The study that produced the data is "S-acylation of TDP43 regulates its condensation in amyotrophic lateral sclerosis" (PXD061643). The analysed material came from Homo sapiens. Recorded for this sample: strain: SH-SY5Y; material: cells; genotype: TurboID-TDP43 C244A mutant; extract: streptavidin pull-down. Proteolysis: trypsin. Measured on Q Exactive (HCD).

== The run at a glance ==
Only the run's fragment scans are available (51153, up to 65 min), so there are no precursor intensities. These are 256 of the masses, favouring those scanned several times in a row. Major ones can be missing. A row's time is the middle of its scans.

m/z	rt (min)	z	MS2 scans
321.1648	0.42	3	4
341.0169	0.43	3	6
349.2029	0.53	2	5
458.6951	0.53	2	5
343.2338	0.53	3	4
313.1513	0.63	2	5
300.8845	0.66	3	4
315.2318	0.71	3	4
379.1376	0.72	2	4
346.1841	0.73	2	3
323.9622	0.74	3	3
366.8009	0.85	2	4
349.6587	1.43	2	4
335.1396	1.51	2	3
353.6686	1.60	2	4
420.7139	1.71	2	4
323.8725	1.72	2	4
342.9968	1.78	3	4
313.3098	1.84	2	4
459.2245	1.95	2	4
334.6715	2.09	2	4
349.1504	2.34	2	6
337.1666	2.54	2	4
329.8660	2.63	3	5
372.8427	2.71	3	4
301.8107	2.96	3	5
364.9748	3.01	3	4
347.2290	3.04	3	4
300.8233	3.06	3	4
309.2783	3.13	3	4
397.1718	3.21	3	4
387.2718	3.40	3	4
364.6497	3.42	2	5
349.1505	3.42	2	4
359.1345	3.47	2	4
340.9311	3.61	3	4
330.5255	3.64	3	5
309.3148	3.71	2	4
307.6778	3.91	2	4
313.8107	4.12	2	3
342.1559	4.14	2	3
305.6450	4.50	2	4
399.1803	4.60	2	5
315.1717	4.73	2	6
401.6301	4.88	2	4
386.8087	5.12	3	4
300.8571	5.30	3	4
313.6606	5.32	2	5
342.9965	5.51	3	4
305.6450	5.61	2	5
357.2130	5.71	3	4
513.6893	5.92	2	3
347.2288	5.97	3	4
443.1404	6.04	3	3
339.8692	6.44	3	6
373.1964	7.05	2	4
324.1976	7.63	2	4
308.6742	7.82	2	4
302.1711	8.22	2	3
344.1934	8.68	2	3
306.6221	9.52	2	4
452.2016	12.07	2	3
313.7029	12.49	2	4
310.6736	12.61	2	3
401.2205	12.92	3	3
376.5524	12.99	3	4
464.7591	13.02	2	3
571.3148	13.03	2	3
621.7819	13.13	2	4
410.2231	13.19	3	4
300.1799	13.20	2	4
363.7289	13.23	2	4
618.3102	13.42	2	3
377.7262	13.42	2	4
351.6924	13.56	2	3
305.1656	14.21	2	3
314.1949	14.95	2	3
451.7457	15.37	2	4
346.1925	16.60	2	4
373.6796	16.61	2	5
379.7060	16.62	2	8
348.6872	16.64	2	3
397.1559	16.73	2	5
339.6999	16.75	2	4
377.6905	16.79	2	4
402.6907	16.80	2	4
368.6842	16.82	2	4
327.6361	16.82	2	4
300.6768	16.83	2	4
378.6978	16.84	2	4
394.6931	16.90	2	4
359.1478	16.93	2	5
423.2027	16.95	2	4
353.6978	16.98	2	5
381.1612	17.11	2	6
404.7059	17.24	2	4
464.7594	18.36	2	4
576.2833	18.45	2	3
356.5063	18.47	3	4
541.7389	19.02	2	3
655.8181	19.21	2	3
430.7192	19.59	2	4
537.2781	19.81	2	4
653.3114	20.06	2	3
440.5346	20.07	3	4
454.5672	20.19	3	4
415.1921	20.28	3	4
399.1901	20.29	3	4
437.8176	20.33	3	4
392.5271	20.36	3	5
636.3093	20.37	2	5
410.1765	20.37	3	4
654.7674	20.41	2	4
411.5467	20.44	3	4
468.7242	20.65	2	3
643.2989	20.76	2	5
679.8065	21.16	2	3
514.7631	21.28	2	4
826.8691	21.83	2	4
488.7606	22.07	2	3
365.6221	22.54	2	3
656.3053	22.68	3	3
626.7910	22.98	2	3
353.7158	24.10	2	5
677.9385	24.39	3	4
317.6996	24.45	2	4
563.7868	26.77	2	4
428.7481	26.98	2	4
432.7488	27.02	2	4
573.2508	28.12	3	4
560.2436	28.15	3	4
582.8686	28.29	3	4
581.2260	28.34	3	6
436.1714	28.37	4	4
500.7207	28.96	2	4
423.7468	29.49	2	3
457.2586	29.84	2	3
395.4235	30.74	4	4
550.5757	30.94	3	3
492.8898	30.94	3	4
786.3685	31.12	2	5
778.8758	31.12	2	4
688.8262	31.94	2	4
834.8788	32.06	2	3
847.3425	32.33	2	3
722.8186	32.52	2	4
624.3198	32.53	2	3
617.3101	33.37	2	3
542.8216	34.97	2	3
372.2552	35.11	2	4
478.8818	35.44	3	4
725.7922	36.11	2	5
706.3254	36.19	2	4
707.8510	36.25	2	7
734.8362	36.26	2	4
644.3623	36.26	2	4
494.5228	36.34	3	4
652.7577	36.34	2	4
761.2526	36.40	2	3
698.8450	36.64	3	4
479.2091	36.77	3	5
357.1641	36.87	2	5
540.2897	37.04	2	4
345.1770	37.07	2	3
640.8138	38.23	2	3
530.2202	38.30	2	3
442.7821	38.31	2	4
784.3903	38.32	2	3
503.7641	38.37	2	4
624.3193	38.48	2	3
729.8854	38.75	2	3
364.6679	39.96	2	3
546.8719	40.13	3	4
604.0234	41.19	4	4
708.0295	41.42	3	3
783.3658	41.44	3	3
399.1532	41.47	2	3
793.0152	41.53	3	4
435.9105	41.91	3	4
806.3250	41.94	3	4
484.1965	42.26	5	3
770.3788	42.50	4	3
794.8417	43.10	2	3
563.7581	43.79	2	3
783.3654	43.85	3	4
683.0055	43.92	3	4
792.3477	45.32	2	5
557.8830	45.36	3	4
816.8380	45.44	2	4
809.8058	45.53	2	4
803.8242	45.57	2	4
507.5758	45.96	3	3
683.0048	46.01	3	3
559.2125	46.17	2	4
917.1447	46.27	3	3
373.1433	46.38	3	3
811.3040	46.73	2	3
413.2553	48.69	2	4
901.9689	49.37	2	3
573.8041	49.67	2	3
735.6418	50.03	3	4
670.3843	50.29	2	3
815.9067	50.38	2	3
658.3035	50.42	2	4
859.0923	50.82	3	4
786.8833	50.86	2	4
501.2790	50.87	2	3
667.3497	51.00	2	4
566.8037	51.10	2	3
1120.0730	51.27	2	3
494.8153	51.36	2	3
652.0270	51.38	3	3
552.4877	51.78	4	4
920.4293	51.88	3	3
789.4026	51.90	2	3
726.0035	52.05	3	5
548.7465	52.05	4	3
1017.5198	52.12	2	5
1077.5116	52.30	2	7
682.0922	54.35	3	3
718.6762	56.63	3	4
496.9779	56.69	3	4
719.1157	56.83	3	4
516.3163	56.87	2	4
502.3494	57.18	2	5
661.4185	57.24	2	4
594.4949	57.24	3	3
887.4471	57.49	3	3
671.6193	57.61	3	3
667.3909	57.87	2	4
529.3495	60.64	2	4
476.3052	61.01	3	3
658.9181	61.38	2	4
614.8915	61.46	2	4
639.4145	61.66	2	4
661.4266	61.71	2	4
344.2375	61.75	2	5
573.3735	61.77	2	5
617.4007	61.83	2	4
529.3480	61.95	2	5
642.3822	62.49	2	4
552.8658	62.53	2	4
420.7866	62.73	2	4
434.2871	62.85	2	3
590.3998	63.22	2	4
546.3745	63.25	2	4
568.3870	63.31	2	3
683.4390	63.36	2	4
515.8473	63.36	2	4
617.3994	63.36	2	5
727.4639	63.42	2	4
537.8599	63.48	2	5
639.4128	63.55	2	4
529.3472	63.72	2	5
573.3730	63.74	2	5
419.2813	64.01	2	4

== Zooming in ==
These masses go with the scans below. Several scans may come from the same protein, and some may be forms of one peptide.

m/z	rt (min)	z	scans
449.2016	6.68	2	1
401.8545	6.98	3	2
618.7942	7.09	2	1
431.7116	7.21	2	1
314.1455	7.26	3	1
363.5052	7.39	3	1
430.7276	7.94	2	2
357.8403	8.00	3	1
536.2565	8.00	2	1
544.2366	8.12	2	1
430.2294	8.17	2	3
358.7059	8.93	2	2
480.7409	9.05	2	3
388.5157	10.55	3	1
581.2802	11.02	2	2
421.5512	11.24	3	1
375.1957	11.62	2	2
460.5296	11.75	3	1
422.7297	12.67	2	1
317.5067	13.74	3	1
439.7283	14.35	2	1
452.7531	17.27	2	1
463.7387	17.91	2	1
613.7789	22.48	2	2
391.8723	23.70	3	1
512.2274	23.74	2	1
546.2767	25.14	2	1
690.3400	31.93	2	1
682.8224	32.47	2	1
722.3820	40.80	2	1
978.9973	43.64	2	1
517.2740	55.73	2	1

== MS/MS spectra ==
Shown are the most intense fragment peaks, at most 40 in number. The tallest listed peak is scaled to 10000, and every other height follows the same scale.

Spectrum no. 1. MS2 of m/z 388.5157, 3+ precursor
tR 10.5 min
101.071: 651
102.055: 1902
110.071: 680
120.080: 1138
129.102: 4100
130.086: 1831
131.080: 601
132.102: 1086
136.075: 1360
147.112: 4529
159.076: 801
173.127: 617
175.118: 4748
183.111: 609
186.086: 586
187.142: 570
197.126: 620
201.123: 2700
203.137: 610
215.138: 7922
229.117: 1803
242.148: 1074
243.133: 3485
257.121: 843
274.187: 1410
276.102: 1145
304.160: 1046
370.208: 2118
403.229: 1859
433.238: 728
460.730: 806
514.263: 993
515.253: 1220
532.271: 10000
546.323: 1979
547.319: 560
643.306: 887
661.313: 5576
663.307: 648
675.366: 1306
What each peak is: a1 (102.055) | imm(F) (120.080) | y1 (175.118) | y7^2 (460.730)
ID: ENPDKEEFR [60%]; or TREQENEEK at M+1 [10%]; or anything else [30%]
Protein: Poly(A) polymerase alpha (PAPOLA, P51003), if the peptide is right

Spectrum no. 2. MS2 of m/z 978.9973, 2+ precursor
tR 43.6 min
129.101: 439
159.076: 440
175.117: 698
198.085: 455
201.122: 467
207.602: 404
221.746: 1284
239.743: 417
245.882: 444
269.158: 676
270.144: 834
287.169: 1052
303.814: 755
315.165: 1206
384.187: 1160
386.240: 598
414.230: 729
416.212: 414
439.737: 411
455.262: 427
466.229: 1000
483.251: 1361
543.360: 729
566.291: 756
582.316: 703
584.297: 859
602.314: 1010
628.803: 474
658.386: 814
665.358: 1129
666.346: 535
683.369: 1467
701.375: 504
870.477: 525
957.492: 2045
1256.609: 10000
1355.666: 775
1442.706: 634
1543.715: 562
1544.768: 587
What each peak is: b2 (159.076) | y1 (175.117) | b3-H2O (198.085) | internal VT (201.122) | a4 (287.169) | b4 (315.165) | a5 (386.240) | b5 (414.230) | y5 (543.360) | b7-H2O (584.297) | b7 (602.314) | y12^2 (628.803) | y6 (658.386) | b8-H2O (683.369) | b8 (701.375) | y8 (870.477) | y9 (957.492) | y12 (1256.609) | y13 (1355.666) | y14 (1442.706)
ID: GTGVVTSVPSDSPDDIAALR [99%]
Protein: Leucine--tRNA ligase, cytoplasmic (LARS1, Q9P2J5)

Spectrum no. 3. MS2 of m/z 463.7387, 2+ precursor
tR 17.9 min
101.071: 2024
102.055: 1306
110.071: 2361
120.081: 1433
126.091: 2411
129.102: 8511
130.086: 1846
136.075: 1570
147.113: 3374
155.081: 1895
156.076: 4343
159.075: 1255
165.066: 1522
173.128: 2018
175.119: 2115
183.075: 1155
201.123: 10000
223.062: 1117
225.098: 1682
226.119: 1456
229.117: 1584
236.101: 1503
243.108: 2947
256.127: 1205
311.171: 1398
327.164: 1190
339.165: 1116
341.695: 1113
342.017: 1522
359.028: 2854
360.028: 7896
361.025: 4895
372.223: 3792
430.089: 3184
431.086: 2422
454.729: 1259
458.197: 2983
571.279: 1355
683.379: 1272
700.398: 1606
What each peak is: a1 (101.071) | imm(H) (110.071) | y1 (156.076) | b2-H2O (225.098) | b2 (243.108) | b3-NH3 (339.165) | prec-H2O^2 (454.729) | y4 (458.197) | y5 (571.279)
ID: QNLLSQSH [98%]
Protein: Spectrin beta chain, non-erythrocytic 1 (SPTBN1, Q01082)

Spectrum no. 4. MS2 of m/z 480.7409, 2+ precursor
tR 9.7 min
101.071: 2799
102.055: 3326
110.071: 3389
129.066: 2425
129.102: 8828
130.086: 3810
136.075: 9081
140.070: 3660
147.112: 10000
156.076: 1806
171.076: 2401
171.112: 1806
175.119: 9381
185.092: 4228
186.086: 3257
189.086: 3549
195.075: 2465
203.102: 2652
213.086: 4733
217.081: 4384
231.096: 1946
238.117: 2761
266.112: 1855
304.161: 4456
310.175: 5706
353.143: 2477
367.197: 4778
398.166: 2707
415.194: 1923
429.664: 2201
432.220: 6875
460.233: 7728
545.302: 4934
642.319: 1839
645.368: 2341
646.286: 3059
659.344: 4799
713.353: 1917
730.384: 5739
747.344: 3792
What each peak is: imm(Q) (101.071) | a1 (102.055) | y1 (175.119) | a2 (203.102) | b2-H2O (213.086) | b2 (231.096) | y2 (304.161) | b4-H2O (398.166) | y3-NH3 (415.194) | y3 (432.220) | y4 (545.302) | y5-NH3 (642.319) | y5 (659.344) | y6-NH3 (713.353) | y6 (730.384)
ID: ETANLQER [99%]
Protein: Biorientation of chromosomes in cell division protein 1-like 1 (BOD1L1, Q8NFC6)

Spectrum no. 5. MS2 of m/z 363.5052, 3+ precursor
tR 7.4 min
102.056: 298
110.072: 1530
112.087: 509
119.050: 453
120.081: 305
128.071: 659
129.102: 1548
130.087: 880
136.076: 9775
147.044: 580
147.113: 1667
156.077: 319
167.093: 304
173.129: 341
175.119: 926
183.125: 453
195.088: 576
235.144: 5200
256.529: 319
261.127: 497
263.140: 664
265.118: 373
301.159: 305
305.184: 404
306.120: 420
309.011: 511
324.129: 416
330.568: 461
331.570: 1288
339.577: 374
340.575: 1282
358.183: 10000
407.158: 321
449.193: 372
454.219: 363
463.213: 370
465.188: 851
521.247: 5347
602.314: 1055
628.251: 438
What each peak is: imm(E) (102.056) | imm(H) (110.072) | y1-H2O (129.102) | y1-NH3 (130.087) | imm(Y) (136.076) | y1 (147.113) | a2 (265.118) | y3 (305.184) | internal EGH-H2O (306.120) | internal EGH (324.129) | y9-H2O^2 (454.219) | y9^2 (463.213) | y6 (602.314)
ID: YEGHPAEGTK [90%]
Protein: YLP motif-containing protein 1 (YLPM1, P49750)

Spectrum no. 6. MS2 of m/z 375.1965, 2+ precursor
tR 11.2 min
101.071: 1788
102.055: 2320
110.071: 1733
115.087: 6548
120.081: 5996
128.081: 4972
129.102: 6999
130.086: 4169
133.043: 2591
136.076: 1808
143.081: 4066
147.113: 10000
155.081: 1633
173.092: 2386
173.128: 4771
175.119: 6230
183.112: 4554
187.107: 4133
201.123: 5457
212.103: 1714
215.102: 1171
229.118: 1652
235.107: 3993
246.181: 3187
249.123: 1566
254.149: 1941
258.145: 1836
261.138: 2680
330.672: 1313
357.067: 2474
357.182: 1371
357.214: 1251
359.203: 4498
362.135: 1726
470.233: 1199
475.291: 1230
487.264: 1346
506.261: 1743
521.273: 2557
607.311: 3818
What each peak is: imm(E) (102.055) | a2 (115.087) | y1-H2O (129.102) | y1-NH3 (130.086) | b2 (143.081) | y1 (147.113) | y2 (246.181) | y6-H2O^2 (330.672) | y3-H2O (357.214) | internal TME (362.135) | y4 (506.261) | y5 (607.311)
ID: AATMEVK [95%]
Protein: Epiplakin (EPPK1, P58107)

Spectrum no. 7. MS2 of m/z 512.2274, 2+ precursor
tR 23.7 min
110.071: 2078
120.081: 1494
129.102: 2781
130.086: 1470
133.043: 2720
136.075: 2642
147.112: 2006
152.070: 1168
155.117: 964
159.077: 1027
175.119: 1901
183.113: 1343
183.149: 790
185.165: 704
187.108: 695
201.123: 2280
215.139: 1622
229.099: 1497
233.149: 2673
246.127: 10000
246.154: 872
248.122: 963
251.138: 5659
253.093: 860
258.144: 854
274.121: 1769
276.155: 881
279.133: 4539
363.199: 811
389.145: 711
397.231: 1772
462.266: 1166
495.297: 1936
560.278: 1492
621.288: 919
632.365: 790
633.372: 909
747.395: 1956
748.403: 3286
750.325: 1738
What each peak is: y1-H2O (129.102) | y1-NH3 (130.086) | a1 (133.043) | y1 (147.112) | a2 (246.127) | y2-H2O (258.144) | b2 (274.121) | y2 (276.155) | y5 (621.288) | y6 (750.325)
ID: C[Carbamidomethyl]LEMDVEK [99%]
Protein: Serine/threonine-protein kinase PAK 2 (PAK2, Q13177) (or a close relative)

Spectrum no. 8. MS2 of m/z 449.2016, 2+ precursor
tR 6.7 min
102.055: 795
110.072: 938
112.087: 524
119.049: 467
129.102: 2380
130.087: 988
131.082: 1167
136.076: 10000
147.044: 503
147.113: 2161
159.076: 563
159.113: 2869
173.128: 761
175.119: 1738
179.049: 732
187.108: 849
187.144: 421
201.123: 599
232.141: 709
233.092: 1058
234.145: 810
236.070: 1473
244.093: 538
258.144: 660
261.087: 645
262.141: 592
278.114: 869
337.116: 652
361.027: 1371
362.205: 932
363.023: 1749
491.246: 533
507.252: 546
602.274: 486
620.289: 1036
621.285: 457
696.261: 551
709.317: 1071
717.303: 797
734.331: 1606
What each peak is: imm(E) (102.055) | y1-H2O (129.102) | y1-NH3 (130.087) | imm(Y) (136.076) | y1 (147.113) | internal NE (244.093) | y2-NH3 (258.144) | b2-NH3 (261.087) | b2 (278.114) | y3 (362.205) | y4 (491.246) | y5-H2O (602.274) | y5 (620.289) | y6-NH3 (717.303) | y6 (734.331)
ID: YNEESQK [99%]
Protein: Integrin-linked kinase-associated serine/threonine phosphatase 2C (ILKAP, Q9H0C8)

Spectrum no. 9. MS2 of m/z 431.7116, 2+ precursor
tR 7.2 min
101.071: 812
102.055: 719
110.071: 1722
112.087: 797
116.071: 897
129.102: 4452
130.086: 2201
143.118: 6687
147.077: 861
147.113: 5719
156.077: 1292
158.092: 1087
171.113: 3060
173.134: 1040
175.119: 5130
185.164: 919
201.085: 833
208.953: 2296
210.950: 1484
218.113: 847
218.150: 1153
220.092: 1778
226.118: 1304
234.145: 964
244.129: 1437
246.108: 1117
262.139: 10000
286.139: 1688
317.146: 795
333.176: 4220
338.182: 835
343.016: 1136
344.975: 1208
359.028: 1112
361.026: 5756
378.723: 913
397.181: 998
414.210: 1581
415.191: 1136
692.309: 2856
What each peak is: imm(E) (102.055) | y1-H2O (129.102) | y1-NH3 (130.086) | a2 (143.118) | y1 (147.113) | b2 (171.113) | y2 (234.145) | y6 (692.309)
ID: AVAEEESK [60%]; or anything else [40%]
Protein: Cytoplasmic 60S subunit biogenesis factor ZNF622 (ZNF622, Q969S3), if the peptide is right

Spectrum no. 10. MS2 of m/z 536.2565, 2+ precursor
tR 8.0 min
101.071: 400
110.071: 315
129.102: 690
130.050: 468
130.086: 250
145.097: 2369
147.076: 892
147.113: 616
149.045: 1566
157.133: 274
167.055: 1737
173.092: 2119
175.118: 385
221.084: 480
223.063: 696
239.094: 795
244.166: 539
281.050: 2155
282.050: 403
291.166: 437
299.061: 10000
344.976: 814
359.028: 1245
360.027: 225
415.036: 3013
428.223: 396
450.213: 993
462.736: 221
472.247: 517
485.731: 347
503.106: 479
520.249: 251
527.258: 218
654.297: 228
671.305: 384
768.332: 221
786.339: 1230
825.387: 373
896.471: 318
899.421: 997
What each peak is: imm(Q) (101.071) | imm(H) (110.071) | y1-H2O (129.102) | y1-NH3 (130.086) | a2 (145.097) | y1 (147.113) | b2 (173.092) | y3 (291.166) | y4 (428.223) | y8^2 (450.213) | y9^2 (485.731) | y6 (671.305) | y7-H2O (768.332) | y7 (786.339) | y8 (899.421)
ID: TALDQDHSGK [99%]
Protein: Switch-associated protein 70 (SWAP70, Q9UH65)

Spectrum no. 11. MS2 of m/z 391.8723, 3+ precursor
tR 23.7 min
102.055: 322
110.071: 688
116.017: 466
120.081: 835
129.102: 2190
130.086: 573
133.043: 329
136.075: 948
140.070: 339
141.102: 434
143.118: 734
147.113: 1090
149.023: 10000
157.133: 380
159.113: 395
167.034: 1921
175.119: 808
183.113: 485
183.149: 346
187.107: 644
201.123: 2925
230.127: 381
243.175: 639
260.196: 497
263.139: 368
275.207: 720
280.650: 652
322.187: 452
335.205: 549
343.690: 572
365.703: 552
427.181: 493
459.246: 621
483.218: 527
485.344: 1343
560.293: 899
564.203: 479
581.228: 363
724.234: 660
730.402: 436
What each peak is: imm(H) (110.071) | imm(F) (120.081) | y1 (175.119) | y3^2 (230.127) | y4^2 (280.650) | y2 (322.187) | y6^2 (365.703) | b4-NH3 (427.181) | y3 (459.246) | b5-H2O (483.218) | y4 (560.293) | y6 (730.402)
ID: QTDVGITHFR [99%]
Protein: Pre-mRNA-processing-splicing factor 8 (PRPF8, Q6P2Q9)

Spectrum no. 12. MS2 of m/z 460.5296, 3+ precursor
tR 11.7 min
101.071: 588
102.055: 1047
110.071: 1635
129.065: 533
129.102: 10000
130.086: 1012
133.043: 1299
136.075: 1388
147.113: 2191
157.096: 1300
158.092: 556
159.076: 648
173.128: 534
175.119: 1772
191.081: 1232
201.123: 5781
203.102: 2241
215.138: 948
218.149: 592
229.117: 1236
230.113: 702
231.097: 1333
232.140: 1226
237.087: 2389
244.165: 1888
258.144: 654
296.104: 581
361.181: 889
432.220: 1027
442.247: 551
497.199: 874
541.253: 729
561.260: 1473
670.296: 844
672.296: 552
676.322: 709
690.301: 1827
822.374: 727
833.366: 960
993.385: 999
What each peak is: imm(E) (102.055) | imm(H) (110.071) | a2 (129.102) | y1-NH3 (130.086) | imm(C(cam)) (133.043) | imm(Y) (136.075) | y1 (147.113) | b2 (157.096) | internal VT-CO (173.128) | internal VT (201.123) | internal TE-CO (203.102) | internal TE (231.097) | y2 (244.165) | b3 (258.144) | y7^2 (497.199) | y4 (541.253) | y5 (670.296) | y6 (833.366) | y7 (993.385)
ID: GVTEC[Carbamidomethyl]YEC[Carbamidomethyl]HPK [99%]
Protein: SUMO-activating enzyme subunit 2 (UBA2, Q9UBT2)

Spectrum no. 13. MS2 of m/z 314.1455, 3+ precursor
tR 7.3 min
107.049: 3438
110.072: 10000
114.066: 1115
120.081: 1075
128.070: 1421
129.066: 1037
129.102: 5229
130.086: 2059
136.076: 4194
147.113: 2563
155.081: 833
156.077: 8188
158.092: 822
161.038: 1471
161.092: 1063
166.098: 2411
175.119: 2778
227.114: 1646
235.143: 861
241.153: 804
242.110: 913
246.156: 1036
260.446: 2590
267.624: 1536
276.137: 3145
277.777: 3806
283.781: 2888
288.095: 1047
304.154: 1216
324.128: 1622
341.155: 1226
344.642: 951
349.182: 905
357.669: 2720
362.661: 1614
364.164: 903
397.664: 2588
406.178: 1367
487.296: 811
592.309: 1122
What each peak is: imm(F) (120.081) | y1-H2O (129.102) | y1-NH3 (130.086) | y1 (147.113)
ID: QQM[Oxidation]FENK [60%]; or anything else [40%]
Protein: STE20-like serine/threonine-protein kinase (SLK, Q9H2G2), if the peptide is right

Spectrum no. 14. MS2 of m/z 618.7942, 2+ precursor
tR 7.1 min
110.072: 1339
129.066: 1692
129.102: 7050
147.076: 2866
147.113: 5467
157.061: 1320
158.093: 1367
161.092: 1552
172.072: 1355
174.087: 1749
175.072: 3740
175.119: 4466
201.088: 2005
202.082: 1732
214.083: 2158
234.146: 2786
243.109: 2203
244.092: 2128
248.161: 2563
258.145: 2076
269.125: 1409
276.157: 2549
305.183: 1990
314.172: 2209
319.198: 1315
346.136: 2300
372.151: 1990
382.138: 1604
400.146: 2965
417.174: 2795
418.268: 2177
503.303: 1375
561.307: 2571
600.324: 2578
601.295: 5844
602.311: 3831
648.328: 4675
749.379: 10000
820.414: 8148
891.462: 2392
What each peak is: y1-H2O (129.102) | a2 (147.076) | y1 (147.113) | b2-H2O (157.061) | internal GN (172.072) | b2 (175.072) | b3-H2O (214.083) | internal GNA (243.109) | y2 (248.161) | y3 (319.198) | b4 (346.136) | b5-NH3 (400.146) | b5 (417.174) | y7 (648.328) | y8 (749.379) | y9 (820.414) | y10 (891.462)
ID: SSGNAATSGNAATK [99%]
Protein: Poly(A) polymerase alpha (PAPOLA, P51003)

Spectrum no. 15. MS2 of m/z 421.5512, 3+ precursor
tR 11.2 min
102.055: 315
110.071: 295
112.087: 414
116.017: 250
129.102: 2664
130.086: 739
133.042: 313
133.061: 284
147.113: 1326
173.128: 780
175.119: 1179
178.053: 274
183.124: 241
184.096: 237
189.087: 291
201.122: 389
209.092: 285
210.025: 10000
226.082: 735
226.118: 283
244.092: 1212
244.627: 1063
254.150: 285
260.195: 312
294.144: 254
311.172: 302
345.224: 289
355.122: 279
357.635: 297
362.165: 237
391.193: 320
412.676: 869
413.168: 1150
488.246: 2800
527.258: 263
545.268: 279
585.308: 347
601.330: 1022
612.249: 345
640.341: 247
What each peak is: imm(E) (102.055) | imm(R-NH3) (112.087) | y1-H2O (129.102) | y1-NH3 (130.086) | y1 (147.113) | b4^2 (244.627) | y2 (260.195) | b4 (488.246)
ID: TTREMTPGEIK [50%]; or anything else [50%]
Protein: Phosphorylase b kinase regulatory subunit alpha, skeletal muscle isoform (PHKA1, P46020), if the peptide is right

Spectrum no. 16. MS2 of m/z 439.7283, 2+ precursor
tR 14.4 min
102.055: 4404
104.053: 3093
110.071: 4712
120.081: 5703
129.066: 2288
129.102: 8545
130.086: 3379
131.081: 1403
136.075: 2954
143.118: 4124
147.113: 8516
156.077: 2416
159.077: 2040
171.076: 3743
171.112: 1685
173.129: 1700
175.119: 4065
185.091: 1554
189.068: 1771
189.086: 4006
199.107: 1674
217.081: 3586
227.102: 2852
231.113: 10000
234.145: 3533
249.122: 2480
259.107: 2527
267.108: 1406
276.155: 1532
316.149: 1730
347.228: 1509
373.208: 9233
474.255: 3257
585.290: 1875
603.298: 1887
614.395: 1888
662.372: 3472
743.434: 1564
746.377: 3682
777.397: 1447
What each peak is: y1-H2O (129.102) | y1-NH3 (130.086) | y1 (147.113) | a2 (189.086) | b2 (217.081) | y2 (234.145) | internal SDI (316.149) | y3 (347.228) | y6 (662.372) | y7 (777.397)
ID: TDSDIISK [99%]
Protein: U2 small nuclear ribonucleoprotein B'' (SNRPB2, P08579)

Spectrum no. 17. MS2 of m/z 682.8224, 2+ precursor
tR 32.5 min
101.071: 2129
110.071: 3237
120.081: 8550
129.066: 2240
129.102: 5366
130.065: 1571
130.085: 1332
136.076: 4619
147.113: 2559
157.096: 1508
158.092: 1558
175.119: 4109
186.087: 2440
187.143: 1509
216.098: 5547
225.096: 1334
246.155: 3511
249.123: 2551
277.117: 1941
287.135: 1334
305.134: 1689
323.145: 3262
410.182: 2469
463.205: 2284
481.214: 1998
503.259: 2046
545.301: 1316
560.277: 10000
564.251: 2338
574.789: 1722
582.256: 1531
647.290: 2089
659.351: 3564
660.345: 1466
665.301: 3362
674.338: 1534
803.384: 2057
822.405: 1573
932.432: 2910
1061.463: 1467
What each peak is: imm(Q) (101.071) | imm(F) (120.081) | a2 (129.102) | b2 (157.096) | y1-NH3 (158.092) | y1 (175.119) | y4 (545.301) | y5 (674.338) | y6 (803.384) | y7 (932.432) | y8 (1061.463)
ID: GVFEEEEELQR [99%]
Protein: Poly(A) polymerase alpha (PAPOLA, P51003) (or a close relative)

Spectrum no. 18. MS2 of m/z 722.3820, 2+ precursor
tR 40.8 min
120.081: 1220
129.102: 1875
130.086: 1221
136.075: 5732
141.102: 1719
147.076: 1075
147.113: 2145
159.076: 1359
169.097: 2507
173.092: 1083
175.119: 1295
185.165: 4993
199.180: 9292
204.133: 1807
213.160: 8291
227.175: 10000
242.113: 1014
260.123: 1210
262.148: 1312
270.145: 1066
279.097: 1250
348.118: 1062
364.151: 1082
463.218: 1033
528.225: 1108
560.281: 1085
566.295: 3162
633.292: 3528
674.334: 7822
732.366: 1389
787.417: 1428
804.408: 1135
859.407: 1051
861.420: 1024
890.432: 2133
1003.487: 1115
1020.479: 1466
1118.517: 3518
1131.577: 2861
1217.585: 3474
What each peak is: y1-H2O (129.102) | y1-NH3 (130.086) | y1 (147.113) | a2 (199.180) | b2 (227.175) | internal PSEVD (528.225) | y6 (674.334) | y7 (787.417) | y9 (1003.487) | y10 (1118.517) | y11 (1217.585)
ID: ILVDDTLPSEVDK [99%]
Protein: 116 kDa U5 small nuclear ribonucleoprotein component (EFTUD2, Q15029)

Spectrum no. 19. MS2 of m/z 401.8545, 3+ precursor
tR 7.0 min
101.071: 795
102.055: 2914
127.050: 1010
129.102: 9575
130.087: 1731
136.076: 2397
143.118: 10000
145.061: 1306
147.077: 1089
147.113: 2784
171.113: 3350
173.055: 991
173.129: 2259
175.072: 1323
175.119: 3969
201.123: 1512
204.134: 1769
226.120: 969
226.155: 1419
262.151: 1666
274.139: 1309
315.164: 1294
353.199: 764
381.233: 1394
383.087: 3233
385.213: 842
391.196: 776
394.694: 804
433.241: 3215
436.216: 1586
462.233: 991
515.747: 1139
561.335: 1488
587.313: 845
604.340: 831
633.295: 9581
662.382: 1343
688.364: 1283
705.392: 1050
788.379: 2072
What each peak is: imm(Q) (101.071) | imm(E) (102.055) | y1-H2O (129.102) | y1-NH3 (130.087) | a2 (145.061) | y1 (147.113) | b2 (173.055) | y2 (204.134) | y3-NH3 (315.164) | y7^2 (394.694) | y4 (433.241) | y7 (788.379)
ID: DGDKPEETQGK [99%]
Protein: Neutral alpha-glucosidase AB (GANAB, Q14697)

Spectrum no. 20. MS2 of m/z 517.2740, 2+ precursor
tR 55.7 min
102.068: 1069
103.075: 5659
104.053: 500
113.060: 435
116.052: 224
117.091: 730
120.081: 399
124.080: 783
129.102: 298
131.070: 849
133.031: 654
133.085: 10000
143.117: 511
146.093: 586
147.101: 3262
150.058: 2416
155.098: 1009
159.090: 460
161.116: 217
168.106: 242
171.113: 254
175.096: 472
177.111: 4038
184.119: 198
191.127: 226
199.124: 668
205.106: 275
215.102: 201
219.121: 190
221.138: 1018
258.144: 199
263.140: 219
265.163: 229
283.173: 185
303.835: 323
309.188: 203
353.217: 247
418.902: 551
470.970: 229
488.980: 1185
What each peak is: imm(M) (104.053) | y1 (150.058) | imm(W) (159.090) | b2 (215.102) | y2 (263.140)
ID: VDIWSLGIM [45%]; or anything else [55%]
Protein: Serine/threonine-protein kinase PAK 2 (PAK2, Q13177) (or a close relative), if the peptide is right

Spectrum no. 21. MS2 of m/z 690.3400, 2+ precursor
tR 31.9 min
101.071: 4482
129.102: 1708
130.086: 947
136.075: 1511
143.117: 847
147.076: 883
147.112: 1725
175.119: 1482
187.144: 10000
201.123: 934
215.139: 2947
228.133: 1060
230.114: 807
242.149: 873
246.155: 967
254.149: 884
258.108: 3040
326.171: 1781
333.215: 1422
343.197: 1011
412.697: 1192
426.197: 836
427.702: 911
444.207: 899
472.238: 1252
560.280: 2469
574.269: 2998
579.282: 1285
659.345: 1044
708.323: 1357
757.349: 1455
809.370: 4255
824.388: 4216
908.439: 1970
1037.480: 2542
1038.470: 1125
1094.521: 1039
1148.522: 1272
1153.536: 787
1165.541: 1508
What each peak is: imm(Q) (101.071) | y1-H2O (129.102) | y1-NH3 (130.086) | y1 (147.112) | a2 (187.144) | internal VT (201.123) | b2 (215.139) | internal QE-CO (230.114) | internal LQ (242.149) | internal QE (258.108) | b3-NH3 (326.171) | y3 (333.215) | b3 (343.197) | b4 (472.238) | y10-H2O^2 (574.269) | y5 (579.282) | y6 (708.323) | y7 (809.370) | y8 (908.439) | y9 (1037.480) | y10-NH3 (1148.522) | y10 (1165.541)
ID: TLQEVTEMDSVK [99%]
Protein: Epiplakin (EPPK1, P58107)

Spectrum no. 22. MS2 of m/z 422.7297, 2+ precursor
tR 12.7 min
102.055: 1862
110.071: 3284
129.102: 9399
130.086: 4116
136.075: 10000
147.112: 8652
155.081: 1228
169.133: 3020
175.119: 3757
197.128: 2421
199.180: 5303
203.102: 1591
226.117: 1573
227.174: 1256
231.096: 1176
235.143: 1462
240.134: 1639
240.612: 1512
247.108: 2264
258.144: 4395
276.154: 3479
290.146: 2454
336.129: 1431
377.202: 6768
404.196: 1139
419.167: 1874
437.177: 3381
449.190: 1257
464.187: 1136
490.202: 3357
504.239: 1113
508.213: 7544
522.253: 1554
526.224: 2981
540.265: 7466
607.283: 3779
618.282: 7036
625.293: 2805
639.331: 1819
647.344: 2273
What each peak is: y1-H2O (129.102) | y1-NH3 (130.086) | y1 (147.112) | a2 (199.180) | b2 (227.174) | y4 (504.239) | y5 (618.282)
ID: ILNDQNK [40%]; or anything else [60%]

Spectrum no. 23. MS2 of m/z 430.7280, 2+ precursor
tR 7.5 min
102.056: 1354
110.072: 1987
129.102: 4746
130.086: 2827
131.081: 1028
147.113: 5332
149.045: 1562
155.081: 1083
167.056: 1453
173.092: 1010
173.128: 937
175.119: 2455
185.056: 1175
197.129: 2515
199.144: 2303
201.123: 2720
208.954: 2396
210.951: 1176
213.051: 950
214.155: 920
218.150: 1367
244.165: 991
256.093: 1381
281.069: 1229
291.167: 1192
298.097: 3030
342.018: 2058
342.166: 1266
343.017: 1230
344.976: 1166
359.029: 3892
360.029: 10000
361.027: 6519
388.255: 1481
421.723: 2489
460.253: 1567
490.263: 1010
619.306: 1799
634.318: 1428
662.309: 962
What each peak is: imm(E) (102.056) | y1-H2O (129.102) | y1-NH3 (130.086) | y1 (147.113) | a2 (214.155) | y3 (291.167) | prec-H2O^2 (421.723) | y5 (490.263) | y6 (619.306)
ID: QIEAQGSK [98%]
Protein: Peptidyl-prolyl cis-trans isomerase E (PPIE, Q9UNP9)

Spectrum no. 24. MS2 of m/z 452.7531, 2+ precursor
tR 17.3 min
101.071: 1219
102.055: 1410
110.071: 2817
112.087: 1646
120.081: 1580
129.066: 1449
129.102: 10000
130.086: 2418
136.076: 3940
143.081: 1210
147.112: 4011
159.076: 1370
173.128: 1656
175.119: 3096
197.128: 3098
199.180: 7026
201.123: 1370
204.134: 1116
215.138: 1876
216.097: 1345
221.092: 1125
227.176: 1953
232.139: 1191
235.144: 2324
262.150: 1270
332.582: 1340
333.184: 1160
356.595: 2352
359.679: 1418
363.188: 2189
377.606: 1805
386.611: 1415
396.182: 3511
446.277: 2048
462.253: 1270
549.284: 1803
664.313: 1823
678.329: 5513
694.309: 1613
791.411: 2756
What each peak is: imm(E) (102.055) | y1-H2O (129.102) | y1-NH3 (130.086) | y1 (147.112) | a2 (199.180) | b2 (227.176) | y3 (363.188) | y4 (462.253) | y5 (549.284) | y6 (678.329) | y7 (791.411)
ID: ILESVSEK [70%]; or LLTDSDLK [25%]
Protein: STE20-like serine/threonine-protein kinase (SLK, Q9H2G2), if the peptide is right

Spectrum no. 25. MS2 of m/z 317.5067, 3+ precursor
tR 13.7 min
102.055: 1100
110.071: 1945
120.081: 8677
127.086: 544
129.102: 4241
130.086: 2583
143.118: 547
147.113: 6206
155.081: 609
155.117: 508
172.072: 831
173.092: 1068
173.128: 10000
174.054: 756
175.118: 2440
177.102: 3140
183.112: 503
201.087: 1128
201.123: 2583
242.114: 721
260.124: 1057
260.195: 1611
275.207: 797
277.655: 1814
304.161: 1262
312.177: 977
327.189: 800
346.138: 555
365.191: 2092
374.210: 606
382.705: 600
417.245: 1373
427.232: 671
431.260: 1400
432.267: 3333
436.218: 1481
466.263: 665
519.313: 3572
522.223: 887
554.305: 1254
What each peak is: imm(E) (102.055) | imm(H) (110.071) | y1 (175.118) | y4^2 (277.655) | y2 (304.161) | y5^2 (327.189) | y6-H2O^2 (382.705) | y3 (417.245) | y7^2 (427.232) | y4 (554.305)
ID: PAEVHLER [99%]
Protein: Mediator of DNA damage checkpoint protein 1 (MDC1, Q14676)

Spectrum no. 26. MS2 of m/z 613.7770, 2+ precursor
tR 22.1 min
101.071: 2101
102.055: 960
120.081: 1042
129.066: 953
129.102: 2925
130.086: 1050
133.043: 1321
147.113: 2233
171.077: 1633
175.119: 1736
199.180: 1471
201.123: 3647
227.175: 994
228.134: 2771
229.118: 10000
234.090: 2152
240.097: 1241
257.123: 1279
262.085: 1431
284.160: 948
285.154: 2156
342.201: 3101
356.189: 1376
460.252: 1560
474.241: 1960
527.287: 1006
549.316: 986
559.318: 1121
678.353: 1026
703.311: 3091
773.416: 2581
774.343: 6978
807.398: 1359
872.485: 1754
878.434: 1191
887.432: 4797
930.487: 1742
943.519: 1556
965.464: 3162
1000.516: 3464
What each peak is: imm(Q) (101.071) | imm(E) (102.055) | imm(F) (120.081) | a1 (133.043) | y1 (175.119) | a2 (234.090) | b2 (262.085) | y4 (549.316) | y5 (678.353) | y6 (807.398) | y7 (878.434) | y8 (965.464)
ID: C[Carbamidomethyl]TSAEEFVQR [99%]
Protein: Pre-mRNA-splicing factor ATP-dependent RNA helicase DHX16 (DHX16, O60231)

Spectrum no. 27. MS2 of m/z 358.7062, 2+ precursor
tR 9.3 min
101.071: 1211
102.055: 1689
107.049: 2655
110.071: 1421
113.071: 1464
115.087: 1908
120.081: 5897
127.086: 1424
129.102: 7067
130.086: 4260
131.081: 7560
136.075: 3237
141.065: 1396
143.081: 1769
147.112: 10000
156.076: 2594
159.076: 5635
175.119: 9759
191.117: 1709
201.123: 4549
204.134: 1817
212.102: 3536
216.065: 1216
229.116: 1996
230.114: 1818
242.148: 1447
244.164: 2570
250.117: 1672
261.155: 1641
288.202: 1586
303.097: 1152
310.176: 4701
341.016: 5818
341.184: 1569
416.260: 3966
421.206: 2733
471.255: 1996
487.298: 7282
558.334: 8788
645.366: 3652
What each peak is: imm(Q) (101.071) | a2 (131.081) | b2-H2O (141.065) | b2 (159.076) | y1 (175.119) | b3-H2O (212.102) | b3 (230.114) | y2 (288.202) | y3 (416.260) | y4 (487.298) | y5 (558.334) | y6 (645.366)
ID: ASAAQLR [99%]
Protein: NEDD8-conjugating enzyme Ubc12 (UBE2M, P61081)

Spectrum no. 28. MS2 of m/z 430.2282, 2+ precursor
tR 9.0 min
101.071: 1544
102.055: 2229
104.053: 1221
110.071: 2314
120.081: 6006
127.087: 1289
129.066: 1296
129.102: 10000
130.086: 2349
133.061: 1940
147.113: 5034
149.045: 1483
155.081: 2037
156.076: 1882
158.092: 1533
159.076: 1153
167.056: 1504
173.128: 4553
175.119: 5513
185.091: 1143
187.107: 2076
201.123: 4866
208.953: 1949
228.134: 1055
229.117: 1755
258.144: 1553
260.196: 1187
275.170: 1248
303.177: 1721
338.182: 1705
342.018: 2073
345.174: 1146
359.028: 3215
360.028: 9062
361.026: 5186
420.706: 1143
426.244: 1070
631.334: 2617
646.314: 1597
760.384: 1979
What each peak is: imm(Q) (101.071) | imm(E) (102.055) | y1-H2O (129.102) | y1-NH3 (130.086) | y1 (147.113) | a2 (201.123) | b2 (229.117) | y2-NH3 (258.144) | y2 (275.170) | y5 (631.334) | y6 (760.384)
ID: VEENIQK [95%]
Protein: Biorientation of chromosomes in cell division protein 1-like 1 (BOD1L1, Q8NFC6)

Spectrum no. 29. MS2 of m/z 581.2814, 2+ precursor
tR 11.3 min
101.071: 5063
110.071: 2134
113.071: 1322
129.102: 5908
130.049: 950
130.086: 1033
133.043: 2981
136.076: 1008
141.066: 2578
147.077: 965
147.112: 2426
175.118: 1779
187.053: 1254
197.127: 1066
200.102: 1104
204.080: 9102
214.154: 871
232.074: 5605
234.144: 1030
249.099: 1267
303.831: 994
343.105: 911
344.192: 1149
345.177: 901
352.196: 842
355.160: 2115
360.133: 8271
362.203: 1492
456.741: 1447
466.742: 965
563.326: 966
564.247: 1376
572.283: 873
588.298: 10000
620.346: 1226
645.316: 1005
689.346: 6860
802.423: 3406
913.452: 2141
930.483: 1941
What each peak is: imm(Q) (101.071) | y1-H2O (129.102) | y1-NH3 (130.086) | a1 (133.043) | y1 (147.112) | internal AQ (200.102) | a2 (204.080) | b2 (232.074) | y2 (234.144) | b3-NH3 (343.105) | y3-H2O (344.192) | y6^2 (345.177) | internal PEQ (355.160) | b3 (360.133) | y3 (362.203) | y8-H2O^2 (456.741) | y5 (588.298) | y6 (689.346) | y7 (802.423) | y8-NH3 (913.452) | y8 (930.483)
ID: C[Carbamidomethyl]AQITPEQSK [99%]
Protein: Serine/threonine-protein kinase PAK 2 (PAK2, Q13177) (or a close relative)

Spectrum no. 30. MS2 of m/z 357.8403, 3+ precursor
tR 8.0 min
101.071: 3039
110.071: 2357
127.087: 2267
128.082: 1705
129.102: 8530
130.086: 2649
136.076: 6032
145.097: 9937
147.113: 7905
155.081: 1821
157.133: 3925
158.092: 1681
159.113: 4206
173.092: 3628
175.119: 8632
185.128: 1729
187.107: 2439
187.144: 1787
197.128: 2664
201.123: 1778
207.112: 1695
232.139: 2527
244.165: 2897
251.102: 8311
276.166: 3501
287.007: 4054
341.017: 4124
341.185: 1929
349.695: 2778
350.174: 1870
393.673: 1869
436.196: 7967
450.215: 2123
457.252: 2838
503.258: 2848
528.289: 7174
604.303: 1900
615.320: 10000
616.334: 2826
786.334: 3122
Same neutral mass as scan 10, at another charge and at about the same time. The peaks in common include scan 10's b2, y1, y7 and y8^2.
What each peak is: imm(Q) (101.071) | imm(H) (110.071) | y1-H2O (129.102) | y1-NH3 (130.086) | a2 (145.097) | y1 (147.113) | b2-H2O (155.081) | b2 (173.092) | y2-NH3 (187.107) | y7^2 (393.673) | y8^2 (450.215) | y7 (786.334)
ID: TALDQDHSGK [65%]; or anything else [35%]
Protein: Switch-associated protein 70 (SWAP70, Q9UH65), if the peptide is right

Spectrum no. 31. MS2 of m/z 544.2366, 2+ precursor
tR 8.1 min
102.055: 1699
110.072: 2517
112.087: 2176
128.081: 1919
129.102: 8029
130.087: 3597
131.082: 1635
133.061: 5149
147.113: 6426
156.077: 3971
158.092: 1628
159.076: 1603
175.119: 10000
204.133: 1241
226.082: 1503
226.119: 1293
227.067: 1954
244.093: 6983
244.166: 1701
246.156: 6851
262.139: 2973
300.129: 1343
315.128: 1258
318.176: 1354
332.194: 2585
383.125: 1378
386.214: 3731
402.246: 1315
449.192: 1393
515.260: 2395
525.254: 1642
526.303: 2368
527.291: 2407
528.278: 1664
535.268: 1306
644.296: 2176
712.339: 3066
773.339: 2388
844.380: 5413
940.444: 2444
What each peak is: imm(E) (102.055) | imm(R-NH3) (112.087) | y1-NH3 (158.092) | y1 (175.119) | b2-H2O (226.082) | b2-NH3 (227.067) | b2 (244.093) | b3 (315.128) | y3 (386.214) | y4 (515.260) | y5 (644.296) | y6 (773.339) | y7 (844.380)
ID: DQAEEEPNR [99%]
Protein: Mediator of DNA damage checkpoint protein 1 (MDC1, Q14676)

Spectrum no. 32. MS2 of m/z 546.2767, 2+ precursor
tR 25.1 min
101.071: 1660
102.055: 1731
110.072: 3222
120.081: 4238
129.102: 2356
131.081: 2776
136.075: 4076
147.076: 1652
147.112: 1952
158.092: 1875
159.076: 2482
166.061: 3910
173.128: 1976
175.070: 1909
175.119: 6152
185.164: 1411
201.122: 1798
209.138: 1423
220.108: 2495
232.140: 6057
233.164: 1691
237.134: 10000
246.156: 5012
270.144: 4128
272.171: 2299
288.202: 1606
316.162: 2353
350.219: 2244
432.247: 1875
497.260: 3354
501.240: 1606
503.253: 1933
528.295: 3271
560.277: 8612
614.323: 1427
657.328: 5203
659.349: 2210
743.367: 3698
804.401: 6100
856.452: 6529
What each peak is: imm(Q) (101.071) | imm(E) (102.055) | imm(F) (120.081) | a2 (147.076) | y1-NH3 (158.092) | b2 (175.070) | y1 (175.119) | b3-H2O (270.144) | y2 (272.171) | y4 (528.295) | y5 (657.328) | y6 (804.401)
ID: SSLFEQQPR [99%]
Protein: Pre-mRNA-splicing factor ATP-dependent RNA helicase DHX16 (DHX16, O60231)

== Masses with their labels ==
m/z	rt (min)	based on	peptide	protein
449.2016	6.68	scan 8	YNEESQK	ILKAP
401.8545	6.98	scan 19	DGDKPEETQGK	GANAB
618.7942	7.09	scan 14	SSGNAATSGNAATK	PAPOLA
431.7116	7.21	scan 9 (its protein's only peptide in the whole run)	AVAEEESK (uncertain)	ZNF622, if the peptide is right (rests on one peptide)
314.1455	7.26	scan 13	QQM[Oxidation]FENK (uncertain)	SLK, if the peptide is right
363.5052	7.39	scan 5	YEGHPAEGTK	YLPM1
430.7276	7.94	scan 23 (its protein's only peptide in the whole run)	QIEAQGSK	PPIE (rests on one peptide)
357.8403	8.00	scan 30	TALDQDHSGK (uncertain)	SWAP70, if the peptide is right
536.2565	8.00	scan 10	TALDQDHSGK	SWAP70
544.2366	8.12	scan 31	DQAEEEPNR	MDC1
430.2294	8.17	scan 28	VEENIQK	BOD1L1
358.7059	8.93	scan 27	ASAAQLR	UBE2M
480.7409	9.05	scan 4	ETANLQER	BOD1L1
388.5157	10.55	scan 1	ENPDKEEFR (uncertain)	PAPOLA, if the peptide is right
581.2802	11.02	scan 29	C[Carbamidomethyl]AQITPEQSK	PAK2 (or a close relative)
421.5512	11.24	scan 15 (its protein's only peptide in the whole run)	TTREMTPGEIK (uncertain)	PHKA1, if the peptide is right (rests on one peptide)
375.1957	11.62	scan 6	AATMEVK	EPPK1
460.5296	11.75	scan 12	GVTEC[Carbamidomethyl]YEC[Carbamidomethyl]HPK	UBA2
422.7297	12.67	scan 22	ILNDQNK (only a guess)	-
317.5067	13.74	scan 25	PAEVHLER	MDC1
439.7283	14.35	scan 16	TDSDIISK	SNRPB2
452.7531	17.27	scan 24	ILESVSEK (uncertain)	SLK, if the peptide is right
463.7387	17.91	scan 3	QNLLSQSH	SPTBN1
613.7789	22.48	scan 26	C[Carbamidomethyl]TSAEEFVQR	DHX16
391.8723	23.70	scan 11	QTDVGITHFR	PRPF8
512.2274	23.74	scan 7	C[Carbamidomethyl]LEMDVEK	PAK2 (or a close relative)
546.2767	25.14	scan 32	SSLFEQQPR	DHX16
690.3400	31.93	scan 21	TLQEVTEMDSVK	EPPK1
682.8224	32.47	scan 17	GVFEEEEELQR	PAPOLA (or a close relative)
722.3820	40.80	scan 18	ILVDDTLPSEVDK	EFTUD2
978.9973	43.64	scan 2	GTGVVTSVPSDSPDDIAALR	LARS1
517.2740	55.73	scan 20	VDIWSLGIM (only a guess)	PAK2 (or a close relative), if the peptide is right

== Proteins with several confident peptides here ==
- Scans 4 and 28: 2 peptides of Biorientation of chromosomes in cell division protein 1-like 1 (BOD1L1, Q8NFC6). These scans cover residues 768-774 and 2922-2929 of its 3051 residues.
- Scans 6 and 21: 2 peptides of Epiplakin (EPPK1, P58107). These scans cover residues 2519-2525 and 2742-2753 of its 5088 residues.
- Scans 7 and 29: 2 peptides of Serine/threonine-protein kinase PAK 2 (PAK2, Q13177). These scans cover residues 390-399 and 480-487 of its 524 residues. Each could also come from a close relative. Scan 20 may belong here too.
- Scans 14 and 17: 2 peptides of Poly(A) polymerase alpha (PAPOLA, P51003). These scans cover residues 50-60 and 628-641 of its 745 residues. 1 of the peptides could also come from a close relative. Scan 1 may belong here too.
- Scans 25 and 31: 2 peptides of Mediator of DNA damage checkpoint protein 1 (MDC1, Q14676). These scans cover residues 313-320 and 1867-1875 of its 2089 residues.
- Scans 26 and 32: 2 peptides of Pre-mRNA-splicing factor ATP-dependent RNA helicase DHX16 (DHX16, O60231). These scans cover residues 37-46 and 974-982 of its 1041 residues.